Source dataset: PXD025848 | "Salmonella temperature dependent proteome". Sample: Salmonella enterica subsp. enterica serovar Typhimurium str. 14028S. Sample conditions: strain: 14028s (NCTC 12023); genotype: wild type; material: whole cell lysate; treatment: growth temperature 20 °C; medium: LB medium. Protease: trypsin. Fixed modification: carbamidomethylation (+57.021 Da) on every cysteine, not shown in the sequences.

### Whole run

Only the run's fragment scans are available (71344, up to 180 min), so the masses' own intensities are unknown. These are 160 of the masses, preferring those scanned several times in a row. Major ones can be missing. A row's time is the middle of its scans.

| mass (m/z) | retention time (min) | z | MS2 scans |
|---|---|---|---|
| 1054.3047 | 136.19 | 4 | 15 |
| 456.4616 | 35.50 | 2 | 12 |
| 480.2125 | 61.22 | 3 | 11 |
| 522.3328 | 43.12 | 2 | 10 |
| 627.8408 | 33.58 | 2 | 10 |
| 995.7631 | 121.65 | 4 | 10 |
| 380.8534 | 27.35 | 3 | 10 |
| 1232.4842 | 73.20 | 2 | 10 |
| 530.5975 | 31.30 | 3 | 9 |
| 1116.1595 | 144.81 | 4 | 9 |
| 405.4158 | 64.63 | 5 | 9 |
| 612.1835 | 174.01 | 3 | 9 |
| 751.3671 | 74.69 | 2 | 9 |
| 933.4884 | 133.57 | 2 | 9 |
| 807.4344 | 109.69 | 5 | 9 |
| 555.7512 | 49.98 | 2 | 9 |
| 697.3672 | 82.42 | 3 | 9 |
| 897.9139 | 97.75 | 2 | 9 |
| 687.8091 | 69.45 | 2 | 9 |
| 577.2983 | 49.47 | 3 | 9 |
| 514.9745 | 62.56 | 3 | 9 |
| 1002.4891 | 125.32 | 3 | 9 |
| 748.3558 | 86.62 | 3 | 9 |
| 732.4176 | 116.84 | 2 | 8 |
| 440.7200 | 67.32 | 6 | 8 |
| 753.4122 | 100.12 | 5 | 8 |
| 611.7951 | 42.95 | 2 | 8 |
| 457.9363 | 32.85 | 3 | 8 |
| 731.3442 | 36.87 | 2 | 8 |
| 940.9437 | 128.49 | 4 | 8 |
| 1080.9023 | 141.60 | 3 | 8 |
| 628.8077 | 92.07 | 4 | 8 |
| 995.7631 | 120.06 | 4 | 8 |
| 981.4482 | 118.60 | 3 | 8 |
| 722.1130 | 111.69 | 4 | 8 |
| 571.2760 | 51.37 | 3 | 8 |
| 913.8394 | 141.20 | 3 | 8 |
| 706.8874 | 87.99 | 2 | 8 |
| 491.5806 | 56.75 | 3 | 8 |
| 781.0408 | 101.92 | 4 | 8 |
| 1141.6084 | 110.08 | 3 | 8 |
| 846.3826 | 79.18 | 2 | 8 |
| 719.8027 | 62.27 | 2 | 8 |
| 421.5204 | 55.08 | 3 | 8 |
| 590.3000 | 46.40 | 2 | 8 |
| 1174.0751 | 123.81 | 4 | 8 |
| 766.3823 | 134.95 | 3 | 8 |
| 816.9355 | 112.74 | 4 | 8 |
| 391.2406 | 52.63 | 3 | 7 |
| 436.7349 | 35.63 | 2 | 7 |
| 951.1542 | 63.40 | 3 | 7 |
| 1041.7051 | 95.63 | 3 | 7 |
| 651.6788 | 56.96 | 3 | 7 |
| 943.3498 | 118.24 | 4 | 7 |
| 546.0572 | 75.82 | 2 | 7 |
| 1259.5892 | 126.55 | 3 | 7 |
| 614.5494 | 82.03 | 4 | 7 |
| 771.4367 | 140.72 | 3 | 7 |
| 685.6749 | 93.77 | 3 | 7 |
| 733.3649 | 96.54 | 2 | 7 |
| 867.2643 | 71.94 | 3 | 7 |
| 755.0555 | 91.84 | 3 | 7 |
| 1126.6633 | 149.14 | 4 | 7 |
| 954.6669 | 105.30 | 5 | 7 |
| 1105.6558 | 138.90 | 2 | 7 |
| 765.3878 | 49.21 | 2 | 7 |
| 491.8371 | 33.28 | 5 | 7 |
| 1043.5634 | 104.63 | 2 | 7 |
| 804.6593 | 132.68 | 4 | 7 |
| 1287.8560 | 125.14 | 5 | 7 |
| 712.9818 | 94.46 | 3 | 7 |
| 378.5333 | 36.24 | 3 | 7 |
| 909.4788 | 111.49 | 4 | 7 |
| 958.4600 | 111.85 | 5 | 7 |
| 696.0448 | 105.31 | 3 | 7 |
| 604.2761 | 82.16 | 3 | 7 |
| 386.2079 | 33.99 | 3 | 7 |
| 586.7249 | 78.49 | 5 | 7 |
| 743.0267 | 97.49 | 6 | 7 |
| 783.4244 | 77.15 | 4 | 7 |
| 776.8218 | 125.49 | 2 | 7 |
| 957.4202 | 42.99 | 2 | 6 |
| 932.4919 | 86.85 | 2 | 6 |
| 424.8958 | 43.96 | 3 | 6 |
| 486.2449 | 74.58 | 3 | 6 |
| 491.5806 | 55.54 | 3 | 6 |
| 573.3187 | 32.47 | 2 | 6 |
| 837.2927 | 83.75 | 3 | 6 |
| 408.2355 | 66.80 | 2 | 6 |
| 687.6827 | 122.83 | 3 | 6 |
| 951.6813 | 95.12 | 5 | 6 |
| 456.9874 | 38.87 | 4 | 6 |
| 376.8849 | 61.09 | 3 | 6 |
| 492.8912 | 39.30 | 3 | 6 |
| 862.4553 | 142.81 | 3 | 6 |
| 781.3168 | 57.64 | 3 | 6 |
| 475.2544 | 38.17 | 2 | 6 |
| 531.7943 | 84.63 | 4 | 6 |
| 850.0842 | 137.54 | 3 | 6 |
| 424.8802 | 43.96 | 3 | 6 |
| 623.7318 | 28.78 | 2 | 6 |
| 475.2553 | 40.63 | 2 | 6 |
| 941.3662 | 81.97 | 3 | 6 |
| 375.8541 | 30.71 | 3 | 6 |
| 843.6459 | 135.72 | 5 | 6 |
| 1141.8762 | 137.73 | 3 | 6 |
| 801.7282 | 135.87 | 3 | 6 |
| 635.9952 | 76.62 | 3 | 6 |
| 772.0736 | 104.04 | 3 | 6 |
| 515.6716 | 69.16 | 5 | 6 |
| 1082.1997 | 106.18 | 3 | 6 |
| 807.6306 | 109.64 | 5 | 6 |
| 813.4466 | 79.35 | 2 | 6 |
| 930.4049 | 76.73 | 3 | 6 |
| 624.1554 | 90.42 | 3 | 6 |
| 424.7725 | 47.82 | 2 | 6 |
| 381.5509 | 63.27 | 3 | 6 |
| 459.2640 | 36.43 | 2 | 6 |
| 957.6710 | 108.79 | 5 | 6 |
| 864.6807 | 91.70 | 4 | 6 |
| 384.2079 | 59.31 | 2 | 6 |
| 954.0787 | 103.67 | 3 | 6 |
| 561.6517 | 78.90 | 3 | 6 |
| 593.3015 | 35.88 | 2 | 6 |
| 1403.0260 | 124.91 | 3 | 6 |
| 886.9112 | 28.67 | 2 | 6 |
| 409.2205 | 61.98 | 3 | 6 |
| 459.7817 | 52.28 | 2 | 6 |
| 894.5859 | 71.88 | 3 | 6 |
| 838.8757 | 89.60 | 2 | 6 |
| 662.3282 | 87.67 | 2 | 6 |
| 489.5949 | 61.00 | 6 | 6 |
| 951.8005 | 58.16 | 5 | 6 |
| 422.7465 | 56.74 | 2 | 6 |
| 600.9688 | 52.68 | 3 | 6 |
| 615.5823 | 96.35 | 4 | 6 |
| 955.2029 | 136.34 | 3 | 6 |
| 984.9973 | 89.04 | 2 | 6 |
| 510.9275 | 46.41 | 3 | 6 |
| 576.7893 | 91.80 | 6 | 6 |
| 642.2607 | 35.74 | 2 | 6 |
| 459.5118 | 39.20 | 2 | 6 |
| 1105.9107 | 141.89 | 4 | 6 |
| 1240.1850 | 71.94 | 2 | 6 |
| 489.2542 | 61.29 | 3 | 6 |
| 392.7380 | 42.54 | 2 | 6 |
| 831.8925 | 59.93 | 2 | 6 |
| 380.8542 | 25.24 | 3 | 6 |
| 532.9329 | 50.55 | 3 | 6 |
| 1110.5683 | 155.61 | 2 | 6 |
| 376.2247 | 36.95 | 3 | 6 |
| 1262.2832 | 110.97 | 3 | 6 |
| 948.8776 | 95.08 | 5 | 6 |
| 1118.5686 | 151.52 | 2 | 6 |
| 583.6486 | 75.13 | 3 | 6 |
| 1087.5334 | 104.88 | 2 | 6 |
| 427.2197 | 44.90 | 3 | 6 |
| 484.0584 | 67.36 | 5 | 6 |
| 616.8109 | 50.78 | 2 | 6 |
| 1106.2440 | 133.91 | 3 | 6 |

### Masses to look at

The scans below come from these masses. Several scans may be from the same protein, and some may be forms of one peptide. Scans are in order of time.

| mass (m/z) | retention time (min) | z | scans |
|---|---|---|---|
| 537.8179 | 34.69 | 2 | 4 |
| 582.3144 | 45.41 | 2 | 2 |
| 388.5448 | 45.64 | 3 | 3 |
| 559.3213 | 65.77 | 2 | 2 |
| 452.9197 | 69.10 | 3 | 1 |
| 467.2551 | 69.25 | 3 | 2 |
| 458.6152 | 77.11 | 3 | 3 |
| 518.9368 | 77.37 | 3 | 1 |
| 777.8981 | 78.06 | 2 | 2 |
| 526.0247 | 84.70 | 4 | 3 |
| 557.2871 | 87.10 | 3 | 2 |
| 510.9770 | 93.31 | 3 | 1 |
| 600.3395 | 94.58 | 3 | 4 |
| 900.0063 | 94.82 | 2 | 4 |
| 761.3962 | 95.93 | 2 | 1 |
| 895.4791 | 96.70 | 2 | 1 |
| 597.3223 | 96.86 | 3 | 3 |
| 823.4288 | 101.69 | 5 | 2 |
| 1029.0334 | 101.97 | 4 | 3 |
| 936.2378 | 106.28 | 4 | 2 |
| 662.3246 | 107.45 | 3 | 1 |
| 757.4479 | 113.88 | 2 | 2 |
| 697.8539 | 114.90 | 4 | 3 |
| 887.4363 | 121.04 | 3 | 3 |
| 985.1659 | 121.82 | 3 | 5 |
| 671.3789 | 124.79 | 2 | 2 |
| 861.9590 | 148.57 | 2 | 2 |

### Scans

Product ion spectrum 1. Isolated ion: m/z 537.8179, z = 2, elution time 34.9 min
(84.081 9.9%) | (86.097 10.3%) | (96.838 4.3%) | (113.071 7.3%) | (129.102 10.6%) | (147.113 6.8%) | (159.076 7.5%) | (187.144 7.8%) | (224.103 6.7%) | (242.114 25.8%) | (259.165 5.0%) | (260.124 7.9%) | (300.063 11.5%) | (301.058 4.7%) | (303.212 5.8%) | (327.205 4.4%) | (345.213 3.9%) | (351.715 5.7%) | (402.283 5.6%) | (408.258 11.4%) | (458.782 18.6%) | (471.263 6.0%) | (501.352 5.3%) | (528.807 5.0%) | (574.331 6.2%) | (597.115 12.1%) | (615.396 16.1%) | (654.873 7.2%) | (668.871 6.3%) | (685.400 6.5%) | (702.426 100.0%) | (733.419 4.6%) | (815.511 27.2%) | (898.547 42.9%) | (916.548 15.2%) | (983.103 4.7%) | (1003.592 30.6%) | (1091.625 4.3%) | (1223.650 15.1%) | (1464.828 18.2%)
Peptide: ASTISNVVRK
P(correct): 0.99
Alternatives: none in contention
From: ATP synthase subunit alpha (atpA, Q7CPE1)
Labelled peaks:
mz,ion
147.113,y1
303.212,y2
402.283,y3
501.352,y4
615.396,y5
702.426,y6
351.715,y6++
815.511,y7
408.258,y7++
916.548,y8
458.782,y8++
1003.592,y9
159.076,b2
260.124,b3
129.102,y1-H2O
685.400,y6-NH3
898.547,y8-H2O
242.114,b3-H2O
528.807,p-H2O++
84.081,imm(K-NH3)
86.097,imm(L/I)

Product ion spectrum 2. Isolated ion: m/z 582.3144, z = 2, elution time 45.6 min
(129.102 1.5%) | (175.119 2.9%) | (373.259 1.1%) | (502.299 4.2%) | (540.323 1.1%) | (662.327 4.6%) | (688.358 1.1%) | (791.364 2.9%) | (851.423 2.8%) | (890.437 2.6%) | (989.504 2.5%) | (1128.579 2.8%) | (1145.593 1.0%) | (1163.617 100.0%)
Peptide: GVRYADEVVR
P(correct): 0.99
Alternatives: none in contention
From: Large ribosomal subunit protein uL6 (rplF, P66313)
Labelled peaks:
mz,ion
175.119,y1
373.259,y3
502.299,y4
688.358,y6
851.423,y7
662.327,b6
791.364,b7
890.437,b8
989.504,b9
129.102,a2
1163.617,p

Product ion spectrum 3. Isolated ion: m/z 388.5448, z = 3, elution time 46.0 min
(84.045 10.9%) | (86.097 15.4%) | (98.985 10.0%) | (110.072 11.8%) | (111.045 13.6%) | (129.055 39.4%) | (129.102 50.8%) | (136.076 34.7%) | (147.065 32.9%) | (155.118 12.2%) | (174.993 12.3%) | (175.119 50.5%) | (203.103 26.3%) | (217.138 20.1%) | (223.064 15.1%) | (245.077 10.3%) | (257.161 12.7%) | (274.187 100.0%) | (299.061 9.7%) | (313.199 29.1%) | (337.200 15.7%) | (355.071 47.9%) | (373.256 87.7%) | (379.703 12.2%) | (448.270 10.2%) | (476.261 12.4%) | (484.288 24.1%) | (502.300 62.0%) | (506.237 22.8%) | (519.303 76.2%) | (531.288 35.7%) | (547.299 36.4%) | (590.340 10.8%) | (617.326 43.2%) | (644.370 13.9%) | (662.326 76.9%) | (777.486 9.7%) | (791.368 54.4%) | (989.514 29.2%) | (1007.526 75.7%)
Same neutral mass as scan 2, in a different charge state and at about the same time. Recurring here: that scan's b6, b7, b9, y1, y3 and y4.
Peptide: GVRYADEVVR
P(correct): 0.99
Alternatives: none in contention
From: Large ribosomal subunit protein uL6 (rplF, P66313)
Labelled peaks:
mz,ion
175.119,y1
274.187,y2
373.256,y3
502.300,y4
617.326,y5
1007.526,y8
313.199,b3
476.261,b4
547.299,b5
662.326,b6
791.368,b7
989.514,b9
257.161,y2-NH3
484.288,y4-H2O
129.102,a2
448.270,a4
519.303,a5
245.077,DE internal
506.237,RYAD internal
84.045,imm(E-H2O)
136.076,imm(Y)

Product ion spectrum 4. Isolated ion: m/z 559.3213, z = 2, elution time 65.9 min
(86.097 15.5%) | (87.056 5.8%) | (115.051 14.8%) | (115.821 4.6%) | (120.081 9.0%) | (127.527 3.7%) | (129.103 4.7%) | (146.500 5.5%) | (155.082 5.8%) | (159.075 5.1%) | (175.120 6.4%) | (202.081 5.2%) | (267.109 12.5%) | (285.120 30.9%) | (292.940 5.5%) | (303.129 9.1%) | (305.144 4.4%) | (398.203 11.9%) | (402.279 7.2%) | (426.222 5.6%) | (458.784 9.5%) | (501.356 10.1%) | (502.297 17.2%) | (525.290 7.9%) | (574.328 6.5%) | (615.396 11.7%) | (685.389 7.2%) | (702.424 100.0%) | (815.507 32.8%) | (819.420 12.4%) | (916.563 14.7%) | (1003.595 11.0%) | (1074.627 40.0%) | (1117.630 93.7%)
Against scan 1, the neutral mass is about 43.01 Da heavier. Recurring here: that scan's y3, y4, y5, y6, y7, y8, y8++ and y9. Shifted by that mass: scan 1's b2 to 202.081, b3 to 303.129.
Peptide: (carb)-ASTISNVVRK
P(correct): 0.85
Alternatives: other (prob. 0.15)
From: ATP synthase subunit alpha (atpA, Q7CPE1)
Labelled peaks:
mz,ion
402.279,y3
501.356,y4
615.396,y5
702.424,y6
815.507,y7
916.563,y8
458.784,y8++
1003.595,y9
502.297,y9++
115.051,b1
202.081,b2
303.129,b3
129.103,y1-H2O
685.389,y6-NH3
285.120,b3-H2O
398.203,b4-H2O
87.056,a1
1117.630,p
86.097,imm(L/I)

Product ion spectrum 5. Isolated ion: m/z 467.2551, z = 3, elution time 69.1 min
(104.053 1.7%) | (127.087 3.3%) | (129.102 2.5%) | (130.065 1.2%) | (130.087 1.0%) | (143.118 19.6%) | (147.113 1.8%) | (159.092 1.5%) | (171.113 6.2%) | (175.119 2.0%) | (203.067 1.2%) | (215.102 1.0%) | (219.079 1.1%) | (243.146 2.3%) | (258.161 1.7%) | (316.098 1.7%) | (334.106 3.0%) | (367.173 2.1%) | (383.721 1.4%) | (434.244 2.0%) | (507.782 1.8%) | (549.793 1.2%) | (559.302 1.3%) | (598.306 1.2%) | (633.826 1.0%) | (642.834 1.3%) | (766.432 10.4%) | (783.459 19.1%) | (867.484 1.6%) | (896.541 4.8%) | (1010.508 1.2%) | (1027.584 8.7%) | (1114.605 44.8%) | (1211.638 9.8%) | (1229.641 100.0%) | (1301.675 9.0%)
Peptide: AVDSMIPIGRGQR
P(correct): 0.99
Alternatives: none in contention
From: ATP synthase subunit alpha (atpA, Q7CPE1)
Labelled peaks:
mz,ion
175.119,y1
783.459,y7
896.541,y8
1027.584,y9
1114.605,y10
1229.641,y11
171.113,b2
766.432,y7-NH3
383.721,y7-NH3++
1211.638,y11-H2O
143.118,a2
203.067,DS internal
215.102,VD internal
219.079,SM internal
316.098,DSM-H2O internal
334.106,DSM internal
104.053,imm(M)

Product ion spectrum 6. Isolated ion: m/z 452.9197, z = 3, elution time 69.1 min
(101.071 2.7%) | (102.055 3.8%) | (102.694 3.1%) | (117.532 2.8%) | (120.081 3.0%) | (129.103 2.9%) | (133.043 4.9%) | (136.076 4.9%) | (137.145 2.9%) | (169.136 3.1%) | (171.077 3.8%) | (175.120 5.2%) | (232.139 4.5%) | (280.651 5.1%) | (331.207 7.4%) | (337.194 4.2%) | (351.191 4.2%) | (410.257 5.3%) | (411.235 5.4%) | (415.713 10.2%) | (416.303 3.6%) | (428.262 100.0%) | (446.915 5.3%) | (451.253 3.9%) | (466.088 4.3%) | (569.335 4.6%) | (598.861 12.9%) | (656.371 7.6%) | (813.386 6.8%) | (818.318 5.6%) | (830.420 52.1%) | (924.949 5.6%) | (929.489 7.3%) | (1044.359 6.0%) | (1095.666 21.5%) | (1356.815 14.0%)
Peptide: CTGRILEVPVGR
P(correct): 0.99
Alternatives: none in contention
From: ATP synthase subunit alpha (atpA, Q7CPE1)
Labelled peaks:
mz,ion
175.120,y1
232.139,y2
331.207,y3
428.262,y4
656.371,y6
1095.666,y10
598.861,y11++
351.191,b6++
830.420,b7
415.713,b7++
929.489,b8
411.235,y4-NH3
813.386,b7-NH3
133.043,a1
446.915,p-H2O+++
102.055,imm(E)

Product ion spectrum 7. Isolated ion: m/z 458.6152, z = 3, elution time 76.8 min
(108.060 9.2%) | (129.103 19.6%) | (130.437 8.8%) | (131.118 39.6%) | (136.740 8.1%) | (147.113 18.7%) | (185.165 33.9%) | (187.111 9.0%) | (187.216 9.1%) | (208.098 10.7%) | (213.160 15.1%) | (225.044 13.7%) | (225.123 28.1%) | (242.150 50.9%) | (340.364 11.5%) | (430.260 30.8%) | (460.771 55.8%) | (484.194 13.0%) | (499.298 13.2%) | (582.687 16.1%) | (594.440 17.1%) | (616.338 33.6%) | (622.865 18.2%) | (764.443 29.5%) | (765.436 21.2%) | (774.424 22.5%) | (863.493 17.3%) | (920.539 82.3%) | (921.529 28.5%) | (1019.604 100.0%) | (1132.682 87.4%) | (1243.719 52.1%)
Peptide: LQLVGVGYRAAVK
P(correct): 0.99
Alternatives: none in contention
From: Large ribosomal subunit protein uL6 (rplF, P66313)
Labelled peaks:
mz,ion
147.113,y1
764.443,y7
920.539,y9
460.771,y9++
1019.604,y10
1132.682,y11
242.150,b2
129.103,y1-H2O
1243.719,y12-NH3
225.123,b2-NH3
185.165,LV-CO internal
213.160,LV internal

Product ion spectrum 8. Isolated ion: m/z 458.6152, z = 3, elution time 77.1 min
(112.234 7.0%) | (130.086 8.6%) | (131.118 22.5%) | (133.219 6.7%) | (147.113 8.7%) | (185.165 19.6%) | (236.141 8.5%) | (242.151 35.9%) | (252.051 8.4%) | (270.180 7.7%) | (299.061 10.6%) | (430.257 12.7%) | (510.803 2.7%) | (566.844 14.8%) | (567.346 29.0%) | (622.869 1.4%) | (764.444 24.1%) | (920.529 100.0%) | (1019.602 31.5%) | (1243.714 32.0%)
Same precursor as scan 7 and at about the same time. Recurring here: scan 7's b2, y1, y7, y9 and y10.
Peptide: LQLVGVGYRAAVK
P(correct): 0.90
Alternatives: none in contention
From: Large ribosomal subunit protein uL6 (rplF, P66313)
Labelled peaks:
mz,ion
147.113,y1
764.444,y7
920.529,y9
1019.602,y10
566.844,y11++
242.151,b2
130.086,y1-NH3
1243.714,y12-NH3
270.180,LVG internal

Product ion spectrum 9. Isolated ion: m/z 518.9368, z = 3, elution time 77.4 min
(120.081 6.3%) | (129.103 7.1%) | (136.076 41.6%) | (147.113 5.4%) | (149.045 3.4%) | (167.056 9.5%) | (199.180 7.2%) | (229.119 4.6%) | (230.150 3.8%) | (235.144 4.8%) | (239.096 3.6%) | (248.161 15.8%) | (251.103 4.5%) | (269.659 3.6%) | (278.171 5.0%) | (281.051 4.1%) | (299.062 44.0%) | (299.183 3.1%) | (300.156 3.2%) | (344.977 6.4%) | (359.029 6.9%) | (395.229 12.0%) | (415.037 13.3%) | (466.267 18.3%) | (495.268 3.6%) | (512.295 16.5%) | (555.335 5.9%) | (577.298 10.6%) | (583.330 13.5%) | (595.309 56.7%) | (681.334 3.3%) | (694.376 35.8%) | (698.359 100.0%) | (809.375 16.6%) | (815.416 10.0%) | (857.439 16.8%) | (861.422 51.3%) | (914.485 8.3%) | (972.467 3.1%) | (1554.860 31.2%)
Peptide: AARVNADYVEAFTK
P(correct): 0.99
Alternatives: none in contention
From: ATP synthase subunit alpha (atpA, Q7CPE1)
Labelled peaks:
mz,ion
147.113,y1
248.161,y2
395.229,y3
466.267,y4
595.309,y5
694.376,y6
857.439,y7
972.467,y8
299.183,b3
512.295,b5
583.330,b6
698.359,b7
861.422,b8
129.103,y1-H2O
230.150,y2-H2O
577.298,y5-H2O
495.268,b5-NH3
681.334,b7-NH3
555.335,a6
229.119,VE internal
300.156,VEA internal
120.081,imm(F)
136.076,imm(Y)

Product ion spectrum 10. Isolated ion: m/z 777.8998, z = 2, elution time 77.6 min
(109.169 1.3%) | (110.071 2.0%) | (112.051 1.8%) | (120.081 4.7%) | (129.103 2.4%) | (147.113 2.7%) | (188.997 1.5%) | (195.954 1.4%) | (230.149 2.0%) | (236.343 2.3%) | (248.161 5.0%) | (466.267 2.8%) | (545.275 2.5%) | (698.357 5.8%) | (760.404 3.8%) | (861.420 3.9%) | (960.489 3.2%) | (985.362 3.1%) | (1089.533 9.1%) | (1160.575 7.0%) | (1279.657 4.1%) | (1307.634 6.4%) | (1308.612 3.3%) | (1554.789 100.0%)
Same neutral mass as scan 9, in a different charge state and at about the same time. Shared peaks include scan 9's b7, b8, y1, y2 and y4.
Peptide: AARVNADYVEAFTK
P(correct): 0.99
Alternatives: none in contention
From: ATP synthase subunit alpha (atpA, Q7CPE1)
Labelled peaks:
mz,ion
147.113,y1
248.161,y2
466.267,y4
698.357,b7
861.420,b8
960.489,b9
1089.533,b10
545.275,b10++
1160.575,b11
1307.634,b12
129.103,y1-H2O
230.149,y2-H2O
1554.789,p
120.081,imm(F)

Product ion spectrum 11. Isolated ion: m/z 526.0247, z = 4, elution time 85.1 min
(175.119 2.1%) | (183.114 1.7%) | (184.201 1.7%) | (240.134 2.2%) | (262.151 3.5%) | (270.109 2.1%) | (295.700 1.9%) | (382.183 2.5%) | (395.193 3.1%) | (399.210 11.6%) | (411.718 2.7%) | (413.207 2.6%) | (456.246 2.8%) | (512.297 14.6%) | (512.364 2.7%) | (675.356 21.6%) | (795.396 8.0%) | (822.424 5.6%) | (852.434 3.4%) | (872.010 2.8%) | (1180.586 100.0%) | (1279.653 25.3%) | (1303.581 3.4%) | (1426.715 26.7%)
Peptide: RPPGREAFPGDVFYLHSR
P(correct): 0.90
Alternatives: none in contention
From: ATP synthase subunit alpha (atpA, Q7CPE1)
Labelled peaks:
mz,ion
175.119,y1
262.151,y2
399.210,y3
512.297,y4
675.356,y5
822.424,y6
411.718,y6++
456.246,b8++
1180.586,b11
1279.653,b12
1426.715,b13
795.396,b14++
382.183,y3-NH3
270.109,PGD internal

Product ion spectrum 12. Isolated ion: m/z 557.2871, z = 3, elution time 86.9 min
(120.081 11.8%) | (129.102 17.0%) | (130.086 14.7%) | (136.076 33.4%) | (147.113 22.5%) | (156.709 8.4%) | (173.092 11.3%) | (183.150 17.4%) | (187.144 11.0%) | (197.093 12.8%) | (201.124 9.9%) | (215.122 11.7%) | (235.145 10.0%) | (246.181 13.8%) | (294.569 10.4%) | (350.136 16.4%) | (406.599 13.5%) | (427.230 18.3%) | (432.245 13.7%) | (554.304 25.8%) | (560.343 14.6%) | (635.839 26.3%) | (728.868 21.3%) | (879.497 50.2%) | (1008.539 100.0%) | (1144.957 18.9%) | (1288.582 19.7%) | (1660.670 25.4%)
Peptide: VNADYVEAFTKGEVK
P(correct): 0.99
Alternatives: none in contention
From: ATP synthase subunit alpha (atpA, Q7CPE1)
Labelled peaks:
mz,ion
147.113,y1
246.181,y2
432.245,y4
560.343,y5
879.497,y8
1008.539,y9
554.304,y10++
635.839,y11++
728.868,y13++
129.102,y1-H2O
130.086,y1-NH3
197.093,b2-NH3
350.136,ADY internal
120.081,imm(F)
136.076,imm(Y)

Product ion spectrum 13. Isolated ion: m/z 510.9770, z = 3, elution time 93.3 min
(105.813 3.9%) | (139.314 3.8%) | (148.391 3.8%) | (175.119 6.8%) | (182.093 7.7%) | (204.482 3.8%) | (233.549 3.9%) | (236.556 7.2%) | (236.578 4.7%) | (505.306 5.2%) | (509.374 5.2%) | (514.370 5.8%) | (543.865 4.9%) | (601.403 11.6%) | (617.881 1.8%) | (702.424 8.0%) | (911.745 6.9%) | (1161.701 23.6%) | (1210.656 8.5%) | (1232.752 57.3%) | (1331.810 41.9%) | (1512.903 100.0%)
Peptide: QAVAYRQISLLLR
P(correct): 0.99
Alternatives: none in contention
From: ATP synthase subunit alpha (atpA, Q7CPE1)
Labelled peaks:
mz,ion
175.119,y1
514.370,y4
601.403,y5
1161.701,y9
1232.752,y10
1331.810,y11
182.093,b2-H2O

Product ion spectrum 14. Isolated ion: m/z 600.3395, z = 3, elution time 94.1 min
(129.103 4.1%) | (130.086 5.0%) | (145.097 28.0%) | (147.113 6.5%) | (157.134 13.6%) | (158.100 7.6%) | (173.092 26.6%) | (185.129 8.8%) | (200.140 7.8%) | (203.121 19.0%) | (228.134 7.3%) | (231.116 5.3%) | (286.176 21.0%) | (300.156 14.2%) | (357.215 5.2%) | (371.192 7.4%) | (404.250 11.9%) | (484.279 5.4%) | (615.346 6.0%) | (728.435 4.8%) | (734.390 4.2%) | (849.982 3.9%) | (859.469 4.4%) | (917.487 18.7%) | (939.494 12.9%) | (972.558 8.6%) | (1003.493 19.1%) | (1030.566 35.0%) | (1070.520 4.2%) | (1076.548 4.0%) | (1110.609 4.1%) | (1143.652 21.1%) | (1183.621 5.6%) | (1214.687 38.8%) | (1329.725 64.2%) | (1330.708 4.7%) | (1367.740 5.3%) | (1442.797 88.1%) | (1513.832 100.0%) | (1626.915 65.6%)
Peptide: TALAIDAIINQRDSGIK
P(correct): 0.99
Alternatives: none in contention
From: ATP synthase subunit alpha (atpA, Q7CPE1)
Labelled peaks:
mz,ion
147.113,y1
404.250,y4
917.487,y8
1030.566,y9
1143.652,y10
1214.687,y11
1329.725,y12
1442.797,y13
1513.832,y14
1626.915,y15
173.092,b2
286.176,b3
357.215,b4
129.103,y1-H2O
130.086,y1-NH3
145.097,a2
157.134,AL-CO internal
185.129,AL internal
200.140,IN-CO internal
228.134,IN internal
300.156,AID internal
371.192,AIDA internal

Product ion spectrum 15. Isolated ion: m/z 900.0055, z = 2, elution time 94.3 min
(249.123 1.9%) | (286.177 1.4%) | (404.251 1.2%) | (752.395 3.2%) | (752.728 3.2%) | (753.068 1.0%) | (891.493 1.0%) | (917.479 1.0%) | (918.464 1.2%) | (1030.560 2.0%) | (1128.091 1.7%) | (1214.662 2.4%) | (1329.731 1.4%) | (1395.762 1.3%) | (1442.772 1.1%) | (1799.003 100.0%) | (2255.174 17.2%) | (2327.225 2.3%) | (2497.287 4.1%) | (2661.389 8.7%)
Same neutral mass as scan 14, at another charge and at about the same time. Shared peaks include that scan's b3, y4, y8, y9, y11, y12 and y13.
Peptide: TALAIDAIINQRDSGIK
P(correct): 0.90
Alternatives: none in contention
From: ATP synthase subunit alpha (atpA, Q7CPE1)
Labelled peaks:
mz,ion
404.251,y4
917.479,y8
1030.560,y9
1214.662,y11
1329.731,y12
1442.772,y13
286.177,b3
1395.762,b13
891.493,p-NH3++
1799.003,p

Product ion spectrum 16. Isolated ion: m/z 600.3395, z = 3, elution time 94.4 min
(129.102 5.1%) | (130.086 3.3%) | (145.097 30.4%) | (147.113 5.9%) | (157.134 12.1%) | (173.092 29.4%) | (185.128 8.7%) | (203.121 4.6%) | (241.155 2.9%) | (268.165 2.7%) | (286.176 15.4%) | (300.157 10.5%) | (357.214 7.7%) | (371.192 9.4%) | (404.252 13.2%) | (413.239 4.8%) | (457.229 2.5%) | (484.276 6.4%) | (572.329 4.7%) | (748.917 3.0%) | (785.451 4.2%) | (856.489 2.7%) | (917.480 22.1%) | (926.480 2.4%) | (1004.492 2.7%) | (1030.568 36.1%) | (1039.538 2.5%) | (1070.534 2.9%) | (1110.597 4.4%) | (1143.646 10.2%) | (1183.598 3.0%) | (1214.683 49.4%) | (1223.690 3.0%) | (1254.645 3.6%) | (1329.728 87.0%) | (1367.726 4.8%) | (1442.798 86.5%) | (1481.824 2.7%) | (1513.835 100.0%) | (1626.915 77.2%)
Same precursor as scan 14 and at about the same time. The peaks in common include scan 14's y4, y8, y9, y10, y11, y13, y14 and y15.
Peptide: TALAIDAIINQRDSGIK
P(correct): 0.99
Alternatives: none in contention
From: ATP synthase subunit alpha (atpA, Q7CPE1)
Labelled peaks:
mz,ion
147.113,y1
404.252,y4
917.480,y8
1030.568,y9
1143.646,y10
572.329,y10++
1214.683,y11
1442.798,y13
1513.835,y14
1626.915,y15
173.092,b2
286.176,b3
357.214,b4
129.102,y1-H2O
130.086,y1-NH3
268.165,b3-H2O
145.097,a2
157.134,AL-CO internal
185.128,AL internal
300.157,AID internal
371.192,AIDA internal
413.239,LAID internal

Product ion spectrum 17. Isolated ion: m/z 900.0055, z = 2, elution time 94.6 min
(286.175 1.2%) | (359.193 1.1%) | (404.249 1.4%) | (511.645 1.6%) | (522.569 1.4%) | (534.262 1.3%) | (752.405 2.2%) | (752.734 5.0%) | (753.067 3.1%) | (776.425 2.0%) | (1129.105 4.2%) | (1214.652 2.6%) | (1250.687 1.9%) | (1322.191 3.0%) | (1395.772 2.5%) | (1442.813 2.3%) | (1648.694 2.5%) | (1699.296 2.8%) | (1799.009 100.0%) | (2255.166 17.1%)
The same precursor as scan 15 and at about the same time. Shared peaks include scan 15's b3, b13 and y4.
Peptide: TALAIDAIINQRDSGIK
P(correct): 0.60
Alternatives: other (prob. 0.40)
From: ATP synthase subunit alpha (atpA, Q7CPE1), if the peptide is right
Labelled peaks:
mz,ion
404.249,y4
1442.813,y13
286.175,b3
1395.772,b13
1799.009,p

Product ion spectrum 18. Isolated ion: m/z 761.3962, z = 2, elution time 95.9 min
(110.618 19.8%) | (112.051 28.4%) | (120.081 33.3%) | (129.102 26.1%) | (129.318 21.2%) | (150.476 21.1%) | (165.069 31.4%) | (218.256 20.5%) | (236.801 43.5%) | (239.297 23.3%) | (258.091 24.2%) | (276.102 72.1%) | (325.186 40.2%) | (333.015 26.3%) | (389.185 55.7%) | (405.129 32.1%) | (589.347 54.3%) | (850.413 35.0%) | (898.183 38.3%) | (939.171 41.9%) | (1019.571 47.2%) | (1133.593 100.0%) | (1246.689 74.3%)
Peptide: M(ox)QLNSTEISELIK
P(correct): 0.90
Alternatives: none in contention
From: ATP synthase subunit alpha (atpA, Q7CPE1)
Labelled peaks:
mz,ion
589.347,y5
1019.571,y9
1133.593,y10
1246.689,y11
276.102,b2
389.185,b3
129.102,y1-H2O
258.091,b2-H2O
325.186,b3-CH4SO

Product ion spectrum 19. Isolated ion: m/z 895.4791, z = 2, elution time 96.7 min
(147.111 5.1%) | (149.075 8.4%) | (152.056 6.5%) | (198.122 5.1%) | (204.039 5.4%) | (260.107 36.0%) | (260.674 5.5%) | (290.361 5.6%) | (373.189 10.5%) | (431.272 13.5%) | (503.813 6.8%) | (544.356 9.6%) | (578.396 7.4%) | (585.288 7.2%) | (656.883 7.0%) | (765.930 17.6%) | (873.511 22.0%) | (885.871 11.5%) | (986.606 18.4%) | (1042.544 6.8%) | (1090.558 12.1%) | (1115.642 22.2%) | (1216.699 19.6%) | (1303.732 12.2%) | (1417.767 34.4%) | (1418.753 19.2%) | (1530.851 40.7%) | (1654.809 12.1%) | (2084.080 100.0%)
Peptide: MQLNSTEISELIKQR
P(correct): 0.99
Alternatives: none in contention
From: ATP synthase subunit alpha (atpA, Q7CPE1)
Labelled peaks:
mz,ion
431.272,y3
544.356,y4
873.511,y7
986.606,y8
1115.642,y9
1216.699,y10
1303.732,y11
1417.767,y12
1530.851,y13
765.930,y13++
260.107,b2
373.189,b3

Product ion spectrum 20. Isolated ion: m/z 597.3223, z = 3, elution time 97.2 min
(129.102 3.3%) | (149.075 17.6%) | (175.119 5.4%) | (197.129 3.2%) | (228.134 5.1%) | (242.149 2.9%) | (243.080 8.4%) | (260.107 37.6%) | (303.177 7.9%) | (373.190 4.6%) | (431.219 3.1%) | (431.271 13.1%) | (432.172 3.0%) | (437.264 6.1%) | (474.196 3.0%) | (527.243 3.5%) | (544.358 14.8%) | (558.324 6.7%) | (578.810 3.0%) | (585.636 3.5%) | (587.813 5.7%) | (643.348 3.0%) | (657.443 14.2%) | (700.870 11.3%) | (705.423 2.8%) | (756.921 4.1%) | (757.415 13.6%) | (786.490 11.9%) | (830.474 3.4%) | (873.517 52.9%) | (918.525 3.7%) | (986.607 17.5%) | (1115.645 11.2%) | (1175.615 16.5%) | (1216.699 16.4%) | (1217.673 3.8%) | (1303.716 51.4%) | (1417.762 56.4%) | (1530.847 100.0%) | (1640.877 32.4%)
The same neutral mass as scan 19, at another charge. Recurring here: that scan's y4, y7, y8, y9, y10, y11, y12 and y13.
Peptide: MQLNSTEISELIKQR
P(correct): 0.99
Alternatives: none in contention
From: ATP synthase subunit alpha (atpA, Q7CPE1)
Labelled peaks:
mz,ion
175.119,y1
303.177,y2
431.271,y3
544.358,y4
657.443,y5
786.490,y6
873.517,y7
437.264,y7++
986.607,y8
1115.645,y9
558.324,y9++
1216.699,y10
1303.716,y11
1417.762,y12
1530.847,y13
260.107,b2
373.190,b3
700.870,y12-NH3++
756.921,y13-H2O++
757.415,y13-NH3++
1640.877,y14-H2O
243.080,b2-NH3
228.134,LN internal
242.149,QL internal
432.172,NSTE internal

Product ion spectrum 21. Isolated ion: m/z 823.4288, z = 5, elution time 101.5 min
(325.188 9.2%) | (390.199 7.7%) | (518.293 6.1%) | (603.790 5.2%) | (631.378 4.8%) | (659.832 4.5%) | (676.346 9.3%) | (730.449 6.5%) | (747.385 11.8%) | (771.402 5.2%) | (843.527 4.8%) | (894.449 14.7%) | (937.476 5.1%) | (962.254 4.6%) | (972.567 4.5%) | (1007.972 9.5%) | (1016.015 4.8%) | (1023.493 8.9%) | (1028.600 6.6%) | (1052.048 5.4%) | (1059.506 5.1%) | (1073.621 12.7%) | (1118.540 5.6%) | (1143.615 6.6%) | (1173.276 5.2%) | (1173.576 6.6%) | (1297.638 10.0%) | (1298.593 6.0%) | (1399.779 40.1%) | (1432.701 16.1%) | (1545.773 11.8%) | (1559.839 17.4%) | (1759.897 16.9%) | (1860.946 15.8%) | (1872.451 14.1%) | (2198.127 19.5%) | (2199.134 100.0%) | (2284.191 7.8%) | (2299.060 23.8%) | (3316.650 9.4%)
Peptide: GNVVNLSLGFSHPVDHQLPAGITAECPTQTEIVLKGADK
P(correct): 0.90
Alternatives: none in contention
From: Large ribosomal subunit protein uL6 (rplF, P66313)
Labelled peaks:
mz,ion
390.199,y4
518.293,y5
631.378,y6
730.449,y7
843.527,y8
972.567,y9
1073.621,y10
1399.779,y13
1559.839,y14
1759.897,y16
1860.946,y17
1016.015,y19++
2199.134,y21
771.402,y22+++
3316.650,y31
1872.451,y35++
Likely co-fragmented peptide: VAGNISNRDMLGSMEFACAVAGAK, charge 3, m/z 823.73; its peaks: y7 676.346, y8 747.385, y9 894.449, y10 1023.493, y13 1298.593, y22 2299.060

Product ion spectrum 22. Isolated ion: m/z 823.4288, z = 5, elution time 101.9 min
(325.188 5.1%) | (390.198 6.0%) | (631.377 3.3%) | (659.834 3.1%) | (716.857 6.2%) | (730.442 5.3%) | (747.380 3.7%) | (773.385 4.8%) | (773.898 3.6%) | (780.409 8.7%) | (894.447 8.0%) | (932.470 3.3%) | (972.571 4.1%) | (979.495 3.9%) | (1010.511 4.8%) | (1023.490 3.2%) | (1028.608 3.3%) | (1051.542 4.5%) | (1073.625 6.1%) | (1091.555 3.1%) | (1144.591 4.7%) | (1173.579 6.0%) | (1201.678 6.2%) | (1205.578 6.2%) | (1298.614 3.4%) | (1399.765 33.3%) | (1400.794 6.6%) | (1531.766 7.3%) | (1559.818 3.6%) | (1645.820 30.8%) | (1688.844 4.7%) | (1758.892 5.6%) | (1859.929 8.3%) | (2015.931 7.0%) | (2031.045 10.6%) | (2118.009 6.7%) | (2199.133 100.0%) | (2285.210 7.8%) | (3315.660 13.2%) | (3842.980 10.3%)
Same precursor as scan 21 and at about the same time. Recurring here: that scan's y4, y6, y7, y9, y10, y14 and y21.
Peptide: GNVVNLSLGFSHPVDHQLPAGITAECPTQTEIVLKGADK
P(correct): 0.90
Alternatives: none in contention
From: Large ribosomal subunit protein uL6 (rplF, P66313)
Labelled peaks:
mz,ion
390.198,y4
631.377,y6
730.442,y7
972.571,y9
1073.625,y10
1201.678,y11
1559.818,y14
780.409,y14++
1688.844,y15
2031.045,y19
1051.542,y20++
2199.133,y21
1758.892,y33++
3842.980,y36
1091.555,y21-NH3++

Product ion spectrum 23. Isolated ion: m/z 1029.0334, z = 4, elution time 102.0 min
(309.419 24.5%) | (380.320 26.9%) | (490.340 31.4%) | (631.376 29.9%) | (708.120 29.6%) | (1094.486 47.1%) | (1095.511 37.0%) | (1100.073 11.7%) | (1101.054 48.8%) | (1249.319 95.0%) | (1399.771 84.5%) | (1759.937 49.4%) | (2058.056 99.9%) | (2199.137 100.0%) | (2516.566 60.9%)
Same neutral mass as scan 21, at another charge and at about the same time. The peaks in common include that scan's y6, y13 and y21.
Peptide: GNVVNLSLGFSHPVDHQLPAGITAECPTQTEIVLKGADK
P(correct): 0.60
Alternatives: other (prob. 0.40)
From: Large ribosomal subunit protein uL6 (rplF, P66313), if the peptide is right
Labelled peaks:
mz,ion
631.376,y6
1399.771,y13
2199.137,y21
1100.073,y21++

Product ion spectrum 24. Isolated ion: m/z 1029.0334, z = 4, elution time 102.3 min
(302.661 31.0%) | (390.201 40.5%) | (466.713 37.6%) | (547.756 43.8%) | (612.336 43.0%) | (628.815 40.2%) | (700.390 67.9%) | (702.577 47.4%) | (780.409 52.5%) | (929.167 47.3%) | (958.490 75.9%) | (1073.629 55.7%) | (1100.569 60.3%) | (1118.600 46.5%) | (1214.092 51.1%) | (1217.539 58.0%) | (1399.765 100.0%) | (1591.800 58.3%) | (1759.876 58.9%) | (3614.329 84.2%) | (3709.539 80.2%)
The same neutral mass as scan 21, in a different charge state. Shared peaks include scan 21's y4, y10, y13 and y16.
Peptide: GNVVNLSLGFSHPVDHQLPAGITAECPTQTEIVLKGADK
P(correct): 0.60
Alternatives: other (prob. 0.40)
From: Large ribosomal subunit protein uL6 (rplF, P66313), if the peptide is right
Labelled peaks:
mz,ion
390.201,y4
1073.629,y10
1399.765,y13
700.390,y13++
780.409,y14++
1759.876,y16
1118.600,b22-NH3++

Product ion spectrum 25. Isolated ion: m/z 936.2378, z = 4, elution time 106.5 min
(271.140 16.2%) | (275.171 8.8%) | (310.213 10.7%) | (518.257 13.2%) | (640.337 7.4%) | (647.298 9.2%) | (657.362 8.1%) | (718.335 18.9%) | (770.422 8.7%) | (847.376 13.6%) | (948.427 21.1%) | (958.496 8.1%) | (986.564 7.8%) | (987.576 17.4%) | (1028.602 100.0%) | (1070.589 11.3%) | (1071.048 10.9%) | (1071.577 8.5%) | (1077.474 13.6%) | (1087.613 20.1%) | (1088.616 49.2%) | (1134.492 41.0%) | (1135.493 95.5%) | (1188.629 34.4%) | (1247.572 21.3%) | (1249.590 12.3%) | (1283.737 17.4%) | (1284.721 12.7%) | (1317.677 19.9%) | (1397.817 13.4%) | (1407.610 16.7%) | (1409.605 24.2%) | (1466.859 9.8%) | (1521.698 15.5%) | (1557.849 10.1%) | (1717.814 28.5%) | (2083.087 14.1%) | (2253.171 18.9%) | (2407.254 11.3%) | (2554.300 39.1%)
Peptide: GNVVNLSLGFSHPVDHQLPAGITAECPTQTEIVLK
P(correct): 0.60
Alternatives: other (prob. 0.40)
From: Large ribosomal subunit protein uL6 (rplF, P66313), if the peptide is right
Labelled peaks:
mz,ion
1028.602,y9
1188.629,y10
1317.677,y11
271.140,b3
2083.087,b20
2253.171,b22
2554.300,b25
2407.254,b24-H2O
Likely co-fragmented peptide: FAVLKEQGLTPVLCIGETEAENEAGK, charge 3, m/z 935.15; its peaks: y3 275.171, y5 518.257, y6 647.298, y7 718.335, y8 847.376, y9 948.427, b9 986.564, y10 1077.474, b10 1087.613, y11 1134.492, y12 1247.572, b12 1283.737, y13 1407.610

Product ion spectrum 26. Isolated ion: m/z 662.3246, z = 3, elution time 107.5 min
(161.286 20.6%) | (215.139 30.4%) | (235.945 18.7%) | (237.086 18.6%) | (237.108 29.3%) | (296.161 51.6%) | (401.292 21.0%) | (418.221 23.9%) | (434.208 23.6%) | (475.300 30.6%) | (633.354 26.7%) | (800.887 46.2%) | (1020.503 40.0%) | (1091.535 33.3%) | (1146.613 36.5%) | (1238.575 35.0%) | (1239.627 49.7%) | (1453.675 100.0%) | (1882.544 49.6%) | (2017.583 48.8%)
Peptide: ELAAFSQFASDLDDATRK
P(correct): 0.90
Alternatives: none in contention
From: ATP synthase subunit alpha (atpA, Q7CPE1)
Labelled peaks:
mz,ion
475.300,y4
1020.503,y9
1091.535,y10
800.887,y14++
296.161,b3-H2O
215.139,a2
434.208,AFSQ internal

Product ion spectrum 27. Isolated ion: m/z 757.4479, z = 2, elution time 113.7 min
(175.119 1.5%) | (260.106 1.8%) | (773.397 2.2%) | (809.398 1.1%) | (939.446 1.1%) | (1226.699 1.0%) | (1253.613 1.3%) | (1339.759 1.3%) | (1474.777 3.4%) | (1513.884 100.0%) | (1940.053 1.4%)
Peptide: (pyro)-QAVAYRQISLLLR
P(correct): 0.60
Alternatives: other (prob. 0.40)
From: ATP synthase subunit alpha (atpA, Q7CPE1), if the peptide is right
Labelled peaks:
mz,ion
175.119,y1
1226.699,b11
1339.759,b12
1513.884,p

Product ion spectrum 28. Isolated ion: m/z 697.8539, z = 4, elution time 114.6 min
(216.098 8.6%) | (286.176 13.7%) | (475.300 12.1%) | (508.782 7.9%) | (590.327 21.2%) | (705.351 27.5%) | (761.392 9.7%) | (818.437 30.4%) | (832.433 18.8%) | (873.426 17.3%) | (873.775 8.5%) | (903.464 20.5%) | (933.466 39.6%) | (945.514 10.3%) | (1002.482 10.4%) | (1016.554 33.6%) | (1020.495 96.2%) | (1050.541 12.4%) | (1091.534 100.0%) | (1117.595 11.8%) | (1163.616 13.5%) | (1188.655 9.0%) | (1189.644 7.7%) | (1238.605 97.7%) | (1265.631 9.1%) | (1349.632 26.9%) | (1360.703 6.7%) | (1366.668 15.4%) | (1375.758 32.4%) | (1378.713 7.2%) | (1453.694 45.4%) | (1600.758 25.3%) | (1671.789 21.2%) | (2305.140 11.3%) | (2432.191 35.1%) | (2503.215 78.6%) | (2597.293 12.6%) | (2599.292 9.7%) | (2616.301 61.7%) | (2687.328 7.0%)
Against scan 26, this peptide measures about 803.43 Da heavier. Recurring here: scan 26's y4, y9 and y10.
Peptide: TALAQYRELAAFSQFASDLDDATRK
P(correct): 0.99
Alternatives: none in contention
From: ATP synthase subunit alpha (atpA, Q7CPE1)
Labelled peaks:
mz,ion
475.300,y4
590.327,y5
705.351,y6
818.437,y7
1020.495,y9
1091.534,y10
1238.605,y11
1366.668,y12
1453.694,y13
1600.758,y14
1671.789,y15
2432.191,y21
2503.215,y22
2616.301,y23
2687.328,y24
286.176,b3
933.466,b8
1117.595,b10
1188.655,b11
1002.482,y9-H2O
1349.632,y12-NH3
2599.292,y23-NH3
216.098,SQ internal

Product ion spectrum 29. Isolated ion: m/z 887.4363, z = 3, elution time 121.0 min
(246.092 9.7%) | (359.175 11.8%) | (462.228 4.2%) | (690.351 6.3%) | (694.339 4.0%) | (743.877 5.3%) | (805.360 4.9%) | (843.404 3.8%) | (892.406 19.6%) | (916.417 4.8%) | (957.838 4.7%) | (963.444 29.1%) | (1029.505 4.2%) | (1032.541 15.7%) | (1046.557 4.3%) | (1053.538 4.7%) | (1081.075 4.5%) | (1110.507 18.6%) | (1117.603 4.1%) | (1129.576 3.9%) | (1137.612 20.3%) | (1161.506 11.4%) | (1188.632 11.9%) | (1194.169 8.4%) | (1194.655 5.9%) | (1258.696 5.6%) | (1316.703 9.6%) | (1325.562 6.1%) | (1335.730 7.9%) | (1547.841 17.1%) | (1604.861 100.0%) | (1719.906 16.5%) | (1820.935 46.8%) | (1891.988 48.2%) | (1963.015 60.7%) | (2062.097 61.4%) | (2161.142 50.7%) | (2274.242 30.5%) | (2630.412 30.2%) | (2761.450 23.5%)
Against scan 28, the neutral mass is about 128.10 Da lighter. Recurring here: that scan's b10 and b11. Shifted by that mass: that scan's y5 to 462.228 (y4 here), y7 to 690.351 (y6 here), y9 to 892.406 (y8 here), y10 to 963.444 (y9 here), y11 to 1110.507 (y10 here).
Peptide: TALAQYRELAAFSQFASDLDDATR
P(correct): 0.90
Alternatives: none in contention
From: ATP synthase subunit alpha (atpA, Q7CPE1)
Labelled peaks:
mz,ion
462.228,y4
690.351,y6
805.360,y7
892.406,y8
963.444,y9
1110.507,y10
1046.557,b9
1117.603,b10
1188.632,b11
1335.730,b12
Likely co-fragmented peptide: NMITGAAQMDGAILVVAATDGPMPQTREHILLGR, charge 4, m/z 887.71; its peaks: b2 246.092, b3 359.175, b12 1161.506, y13 1547.841, y14 1604.861, y15 1719.906, y16 1820.935, y17 1891.988, y18 1963.015, y19 2062.097, y21 2274.242, y25 2630.412, y26 2761.450

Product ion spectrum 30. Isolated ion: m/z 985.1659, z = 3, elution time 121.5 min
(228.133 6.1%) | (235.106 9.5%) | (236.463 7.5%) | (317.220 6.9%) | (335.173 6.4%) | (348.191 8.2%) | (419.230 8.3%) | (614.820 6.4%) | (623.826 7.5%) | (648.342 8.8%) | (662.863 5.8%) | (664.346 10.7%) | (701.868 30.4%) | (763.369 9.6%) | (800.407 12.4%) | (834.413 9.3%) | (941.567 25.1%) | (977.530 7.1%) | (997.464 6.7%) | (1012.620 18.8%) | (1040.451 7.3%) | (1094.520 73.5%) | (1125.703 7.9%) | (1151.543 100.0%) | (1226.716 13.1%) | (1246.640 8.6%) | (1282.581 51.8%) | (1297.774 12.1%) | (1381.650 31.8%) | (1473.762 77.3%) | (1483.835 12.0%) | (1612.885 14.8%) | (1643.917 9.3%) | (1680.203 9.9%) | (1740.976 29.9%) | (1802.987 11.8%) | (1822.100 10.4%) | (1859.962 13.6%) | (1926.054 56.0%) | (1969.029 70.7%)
Peptide: YAIALNLERDSVGAVVMGPYADLAEGMK
P(correct): 0.99
Alternatives: none in contention
From: ATP synthase subunit alpha (atpA, Q7CPE1)
Labelled peaks:
mz,ion
335.173,y3
648.342,y6
763.369,y7
834.413,y8
997.464,y9
1094.520,y10
1151.543,y11
1282.581,y12
1381.650,y13
235.106,b2
348.191,b3
419.230,b4
1246.640,b11
623.826,b11++
701.868,b13++
1473.762,b14
1859.962,b18
614.820,b11-H2O++
664.346,b12-H2O++
228.133,LN internal

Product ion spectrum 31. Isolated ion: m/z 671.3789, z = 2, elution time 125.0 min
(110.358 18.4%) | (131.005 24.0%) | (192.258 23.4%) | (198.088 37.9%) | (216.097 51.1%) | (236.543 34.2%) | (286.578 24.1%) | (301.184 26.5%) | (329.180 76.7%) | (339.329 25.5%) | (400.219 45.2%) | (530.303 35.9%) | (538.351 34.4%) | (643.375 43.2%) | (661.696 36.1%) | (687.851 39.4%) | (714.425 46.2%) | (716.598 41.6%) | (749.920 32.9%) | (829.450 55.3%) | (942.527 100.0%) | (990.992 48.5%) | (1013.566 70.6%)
Peptide: (carb)-TALAIDAIINQR
P(correct): 0.90
Alternatives: none in contention
From: ATP synthase subunit alpha (atpA, Q7CPE1)
Labelled peaks:
mz,ion
530.303,y4
714.425,y6
829.450,y7
942.527,y8
1013.566,y9
216.097,b2
329.180,b3
400.219,b4
198.088,b2-H2O
301.184,a3

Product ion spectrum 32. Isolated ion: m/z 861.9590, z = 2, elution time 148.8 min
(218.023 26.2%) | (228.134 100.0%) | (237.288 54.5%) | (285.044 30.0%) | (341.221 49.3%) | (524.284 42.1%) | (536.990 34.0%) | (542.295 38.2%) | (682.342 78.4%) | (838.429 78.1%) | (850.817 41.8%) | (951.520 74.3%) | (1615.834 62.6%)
Peptide: (carb)-ALLNSMVIGVTEGFTK
P(correct): 0.40
Alternatives: other (prob. 0.60)
From: Large ribosomal subunit protein uL6 (rplF, P66313), if the peptide is right
Labelled peaks:
mz,ion
682.342,y6
838.429,y8
951.520,y9
228.134,b2
341.221,b3
542.295,b5
524.284,b5-H2O

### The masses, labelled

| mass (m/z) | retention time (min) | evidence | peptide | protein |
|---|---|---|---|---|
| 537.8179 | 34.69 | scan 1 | ASTISNVVRK | atpA |
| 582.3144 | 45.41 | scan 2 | GVRYADEVVR | rplF |
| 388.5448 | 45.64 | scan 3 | GVRYADEVVR | rplF |
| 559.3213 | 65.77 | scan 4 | (carb)-ASTISNVVRK | atpA |
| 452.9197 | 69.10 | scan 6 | CTGRILEVPVGR | atpA |
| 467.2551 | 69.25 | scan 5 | AVDSMIPIGRGQR | atpA |
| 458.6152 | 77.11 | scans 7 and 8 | LQLVGVGYRAAVK | rplF |
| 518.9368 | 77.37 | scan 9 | AARVNADYVEAFTK | atpA |
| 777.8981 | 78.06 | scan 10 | AARVNADYVEAFTK | atpA |
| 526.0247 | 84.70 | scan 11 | RPPGREAFPGDVFYLHSR | atpA |
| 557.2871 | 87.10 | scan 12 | VNADYVEAFTKGEVK | atpA |
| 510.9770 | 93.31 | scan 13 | QAVAYRQISLLLR | atpA |
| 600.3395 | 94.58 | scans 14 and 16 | TALAIDAIINQRDSGIK | atpA |
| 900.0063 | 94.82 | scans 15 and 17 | TALAIDAIINQRDSGIK | atpA |
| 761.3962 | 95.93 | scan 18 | M(ox)QLNSTEISELIK | atpA |
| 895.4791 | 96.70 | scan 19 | MQLNSTEISELIKQR | atpA |
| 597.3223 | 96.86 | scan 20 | MQLNSTEISELIKQR | atpA |
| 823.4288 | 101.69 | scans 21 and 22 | GNVVNLSLGFSHPVDHQLPAGITAECPTQTEIVLKGADK | rplF |
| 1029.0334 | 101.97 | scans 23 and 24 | GNVVNLSLGFSHPVDHQLPAGITAECPTQTEIVLKGADK (uncertain) | rplF, if the peptide is right |
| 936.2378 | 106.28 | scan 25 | GNVVNLSLGFSHPVDHQLPAGITAECPTQTEIVLK (uncertain) | rplF, if the peptide is right |
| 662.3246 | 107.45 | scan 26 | ELAAFSQFASDLDDATRK | atpA |
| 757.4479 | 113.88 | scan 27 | (pyro)-QAVAYRQISLLLR (uncertain) | atpA, if the peptide is right |
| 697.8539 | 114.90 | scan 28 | TALAQYRELAAFSQFASDLDDATRK | atpA |
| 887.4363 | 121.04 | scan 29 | TALAQYRELAAFSQFASDLDDATR | atpA |
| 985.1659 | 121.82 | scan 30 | YAIALNLERDSVGAVVMGPYADLAEGMK | atpA |
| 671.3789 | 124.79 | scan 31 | (carb)-TALAIDAIINQR | atpA |
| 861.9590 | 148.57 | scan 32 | (carb)-ALLNSMVIGVTEGFTK (only a guess) | rplF, if the peptide is right |

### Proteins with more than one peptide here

- Scans 1, 4, 5, 6, 9, 10, 11, 12, 13, 14, 15, 16, 18, 19, 20, 26, 28, 29, 30 and 31: 15 peptides of ATP synthase subunit alpha (atpA, Q7CPE1). These scans cover residues 1-15, 60-87, 90-101, 152-164, 176-192, 202-211, 266-296, 301-318 and 395-419 of its 513 residues. Scans 17 and 27 may belong here too.
- Scans 2, 3, 7, 8, 21 and 22: 3 peptides of Large ribosomal subunit protein uL6 (rplF, P66313). These scans cover residues 87-138 and 161-170 of its 177 residues. Scans 23, 24, 25 and 32 may belong here too.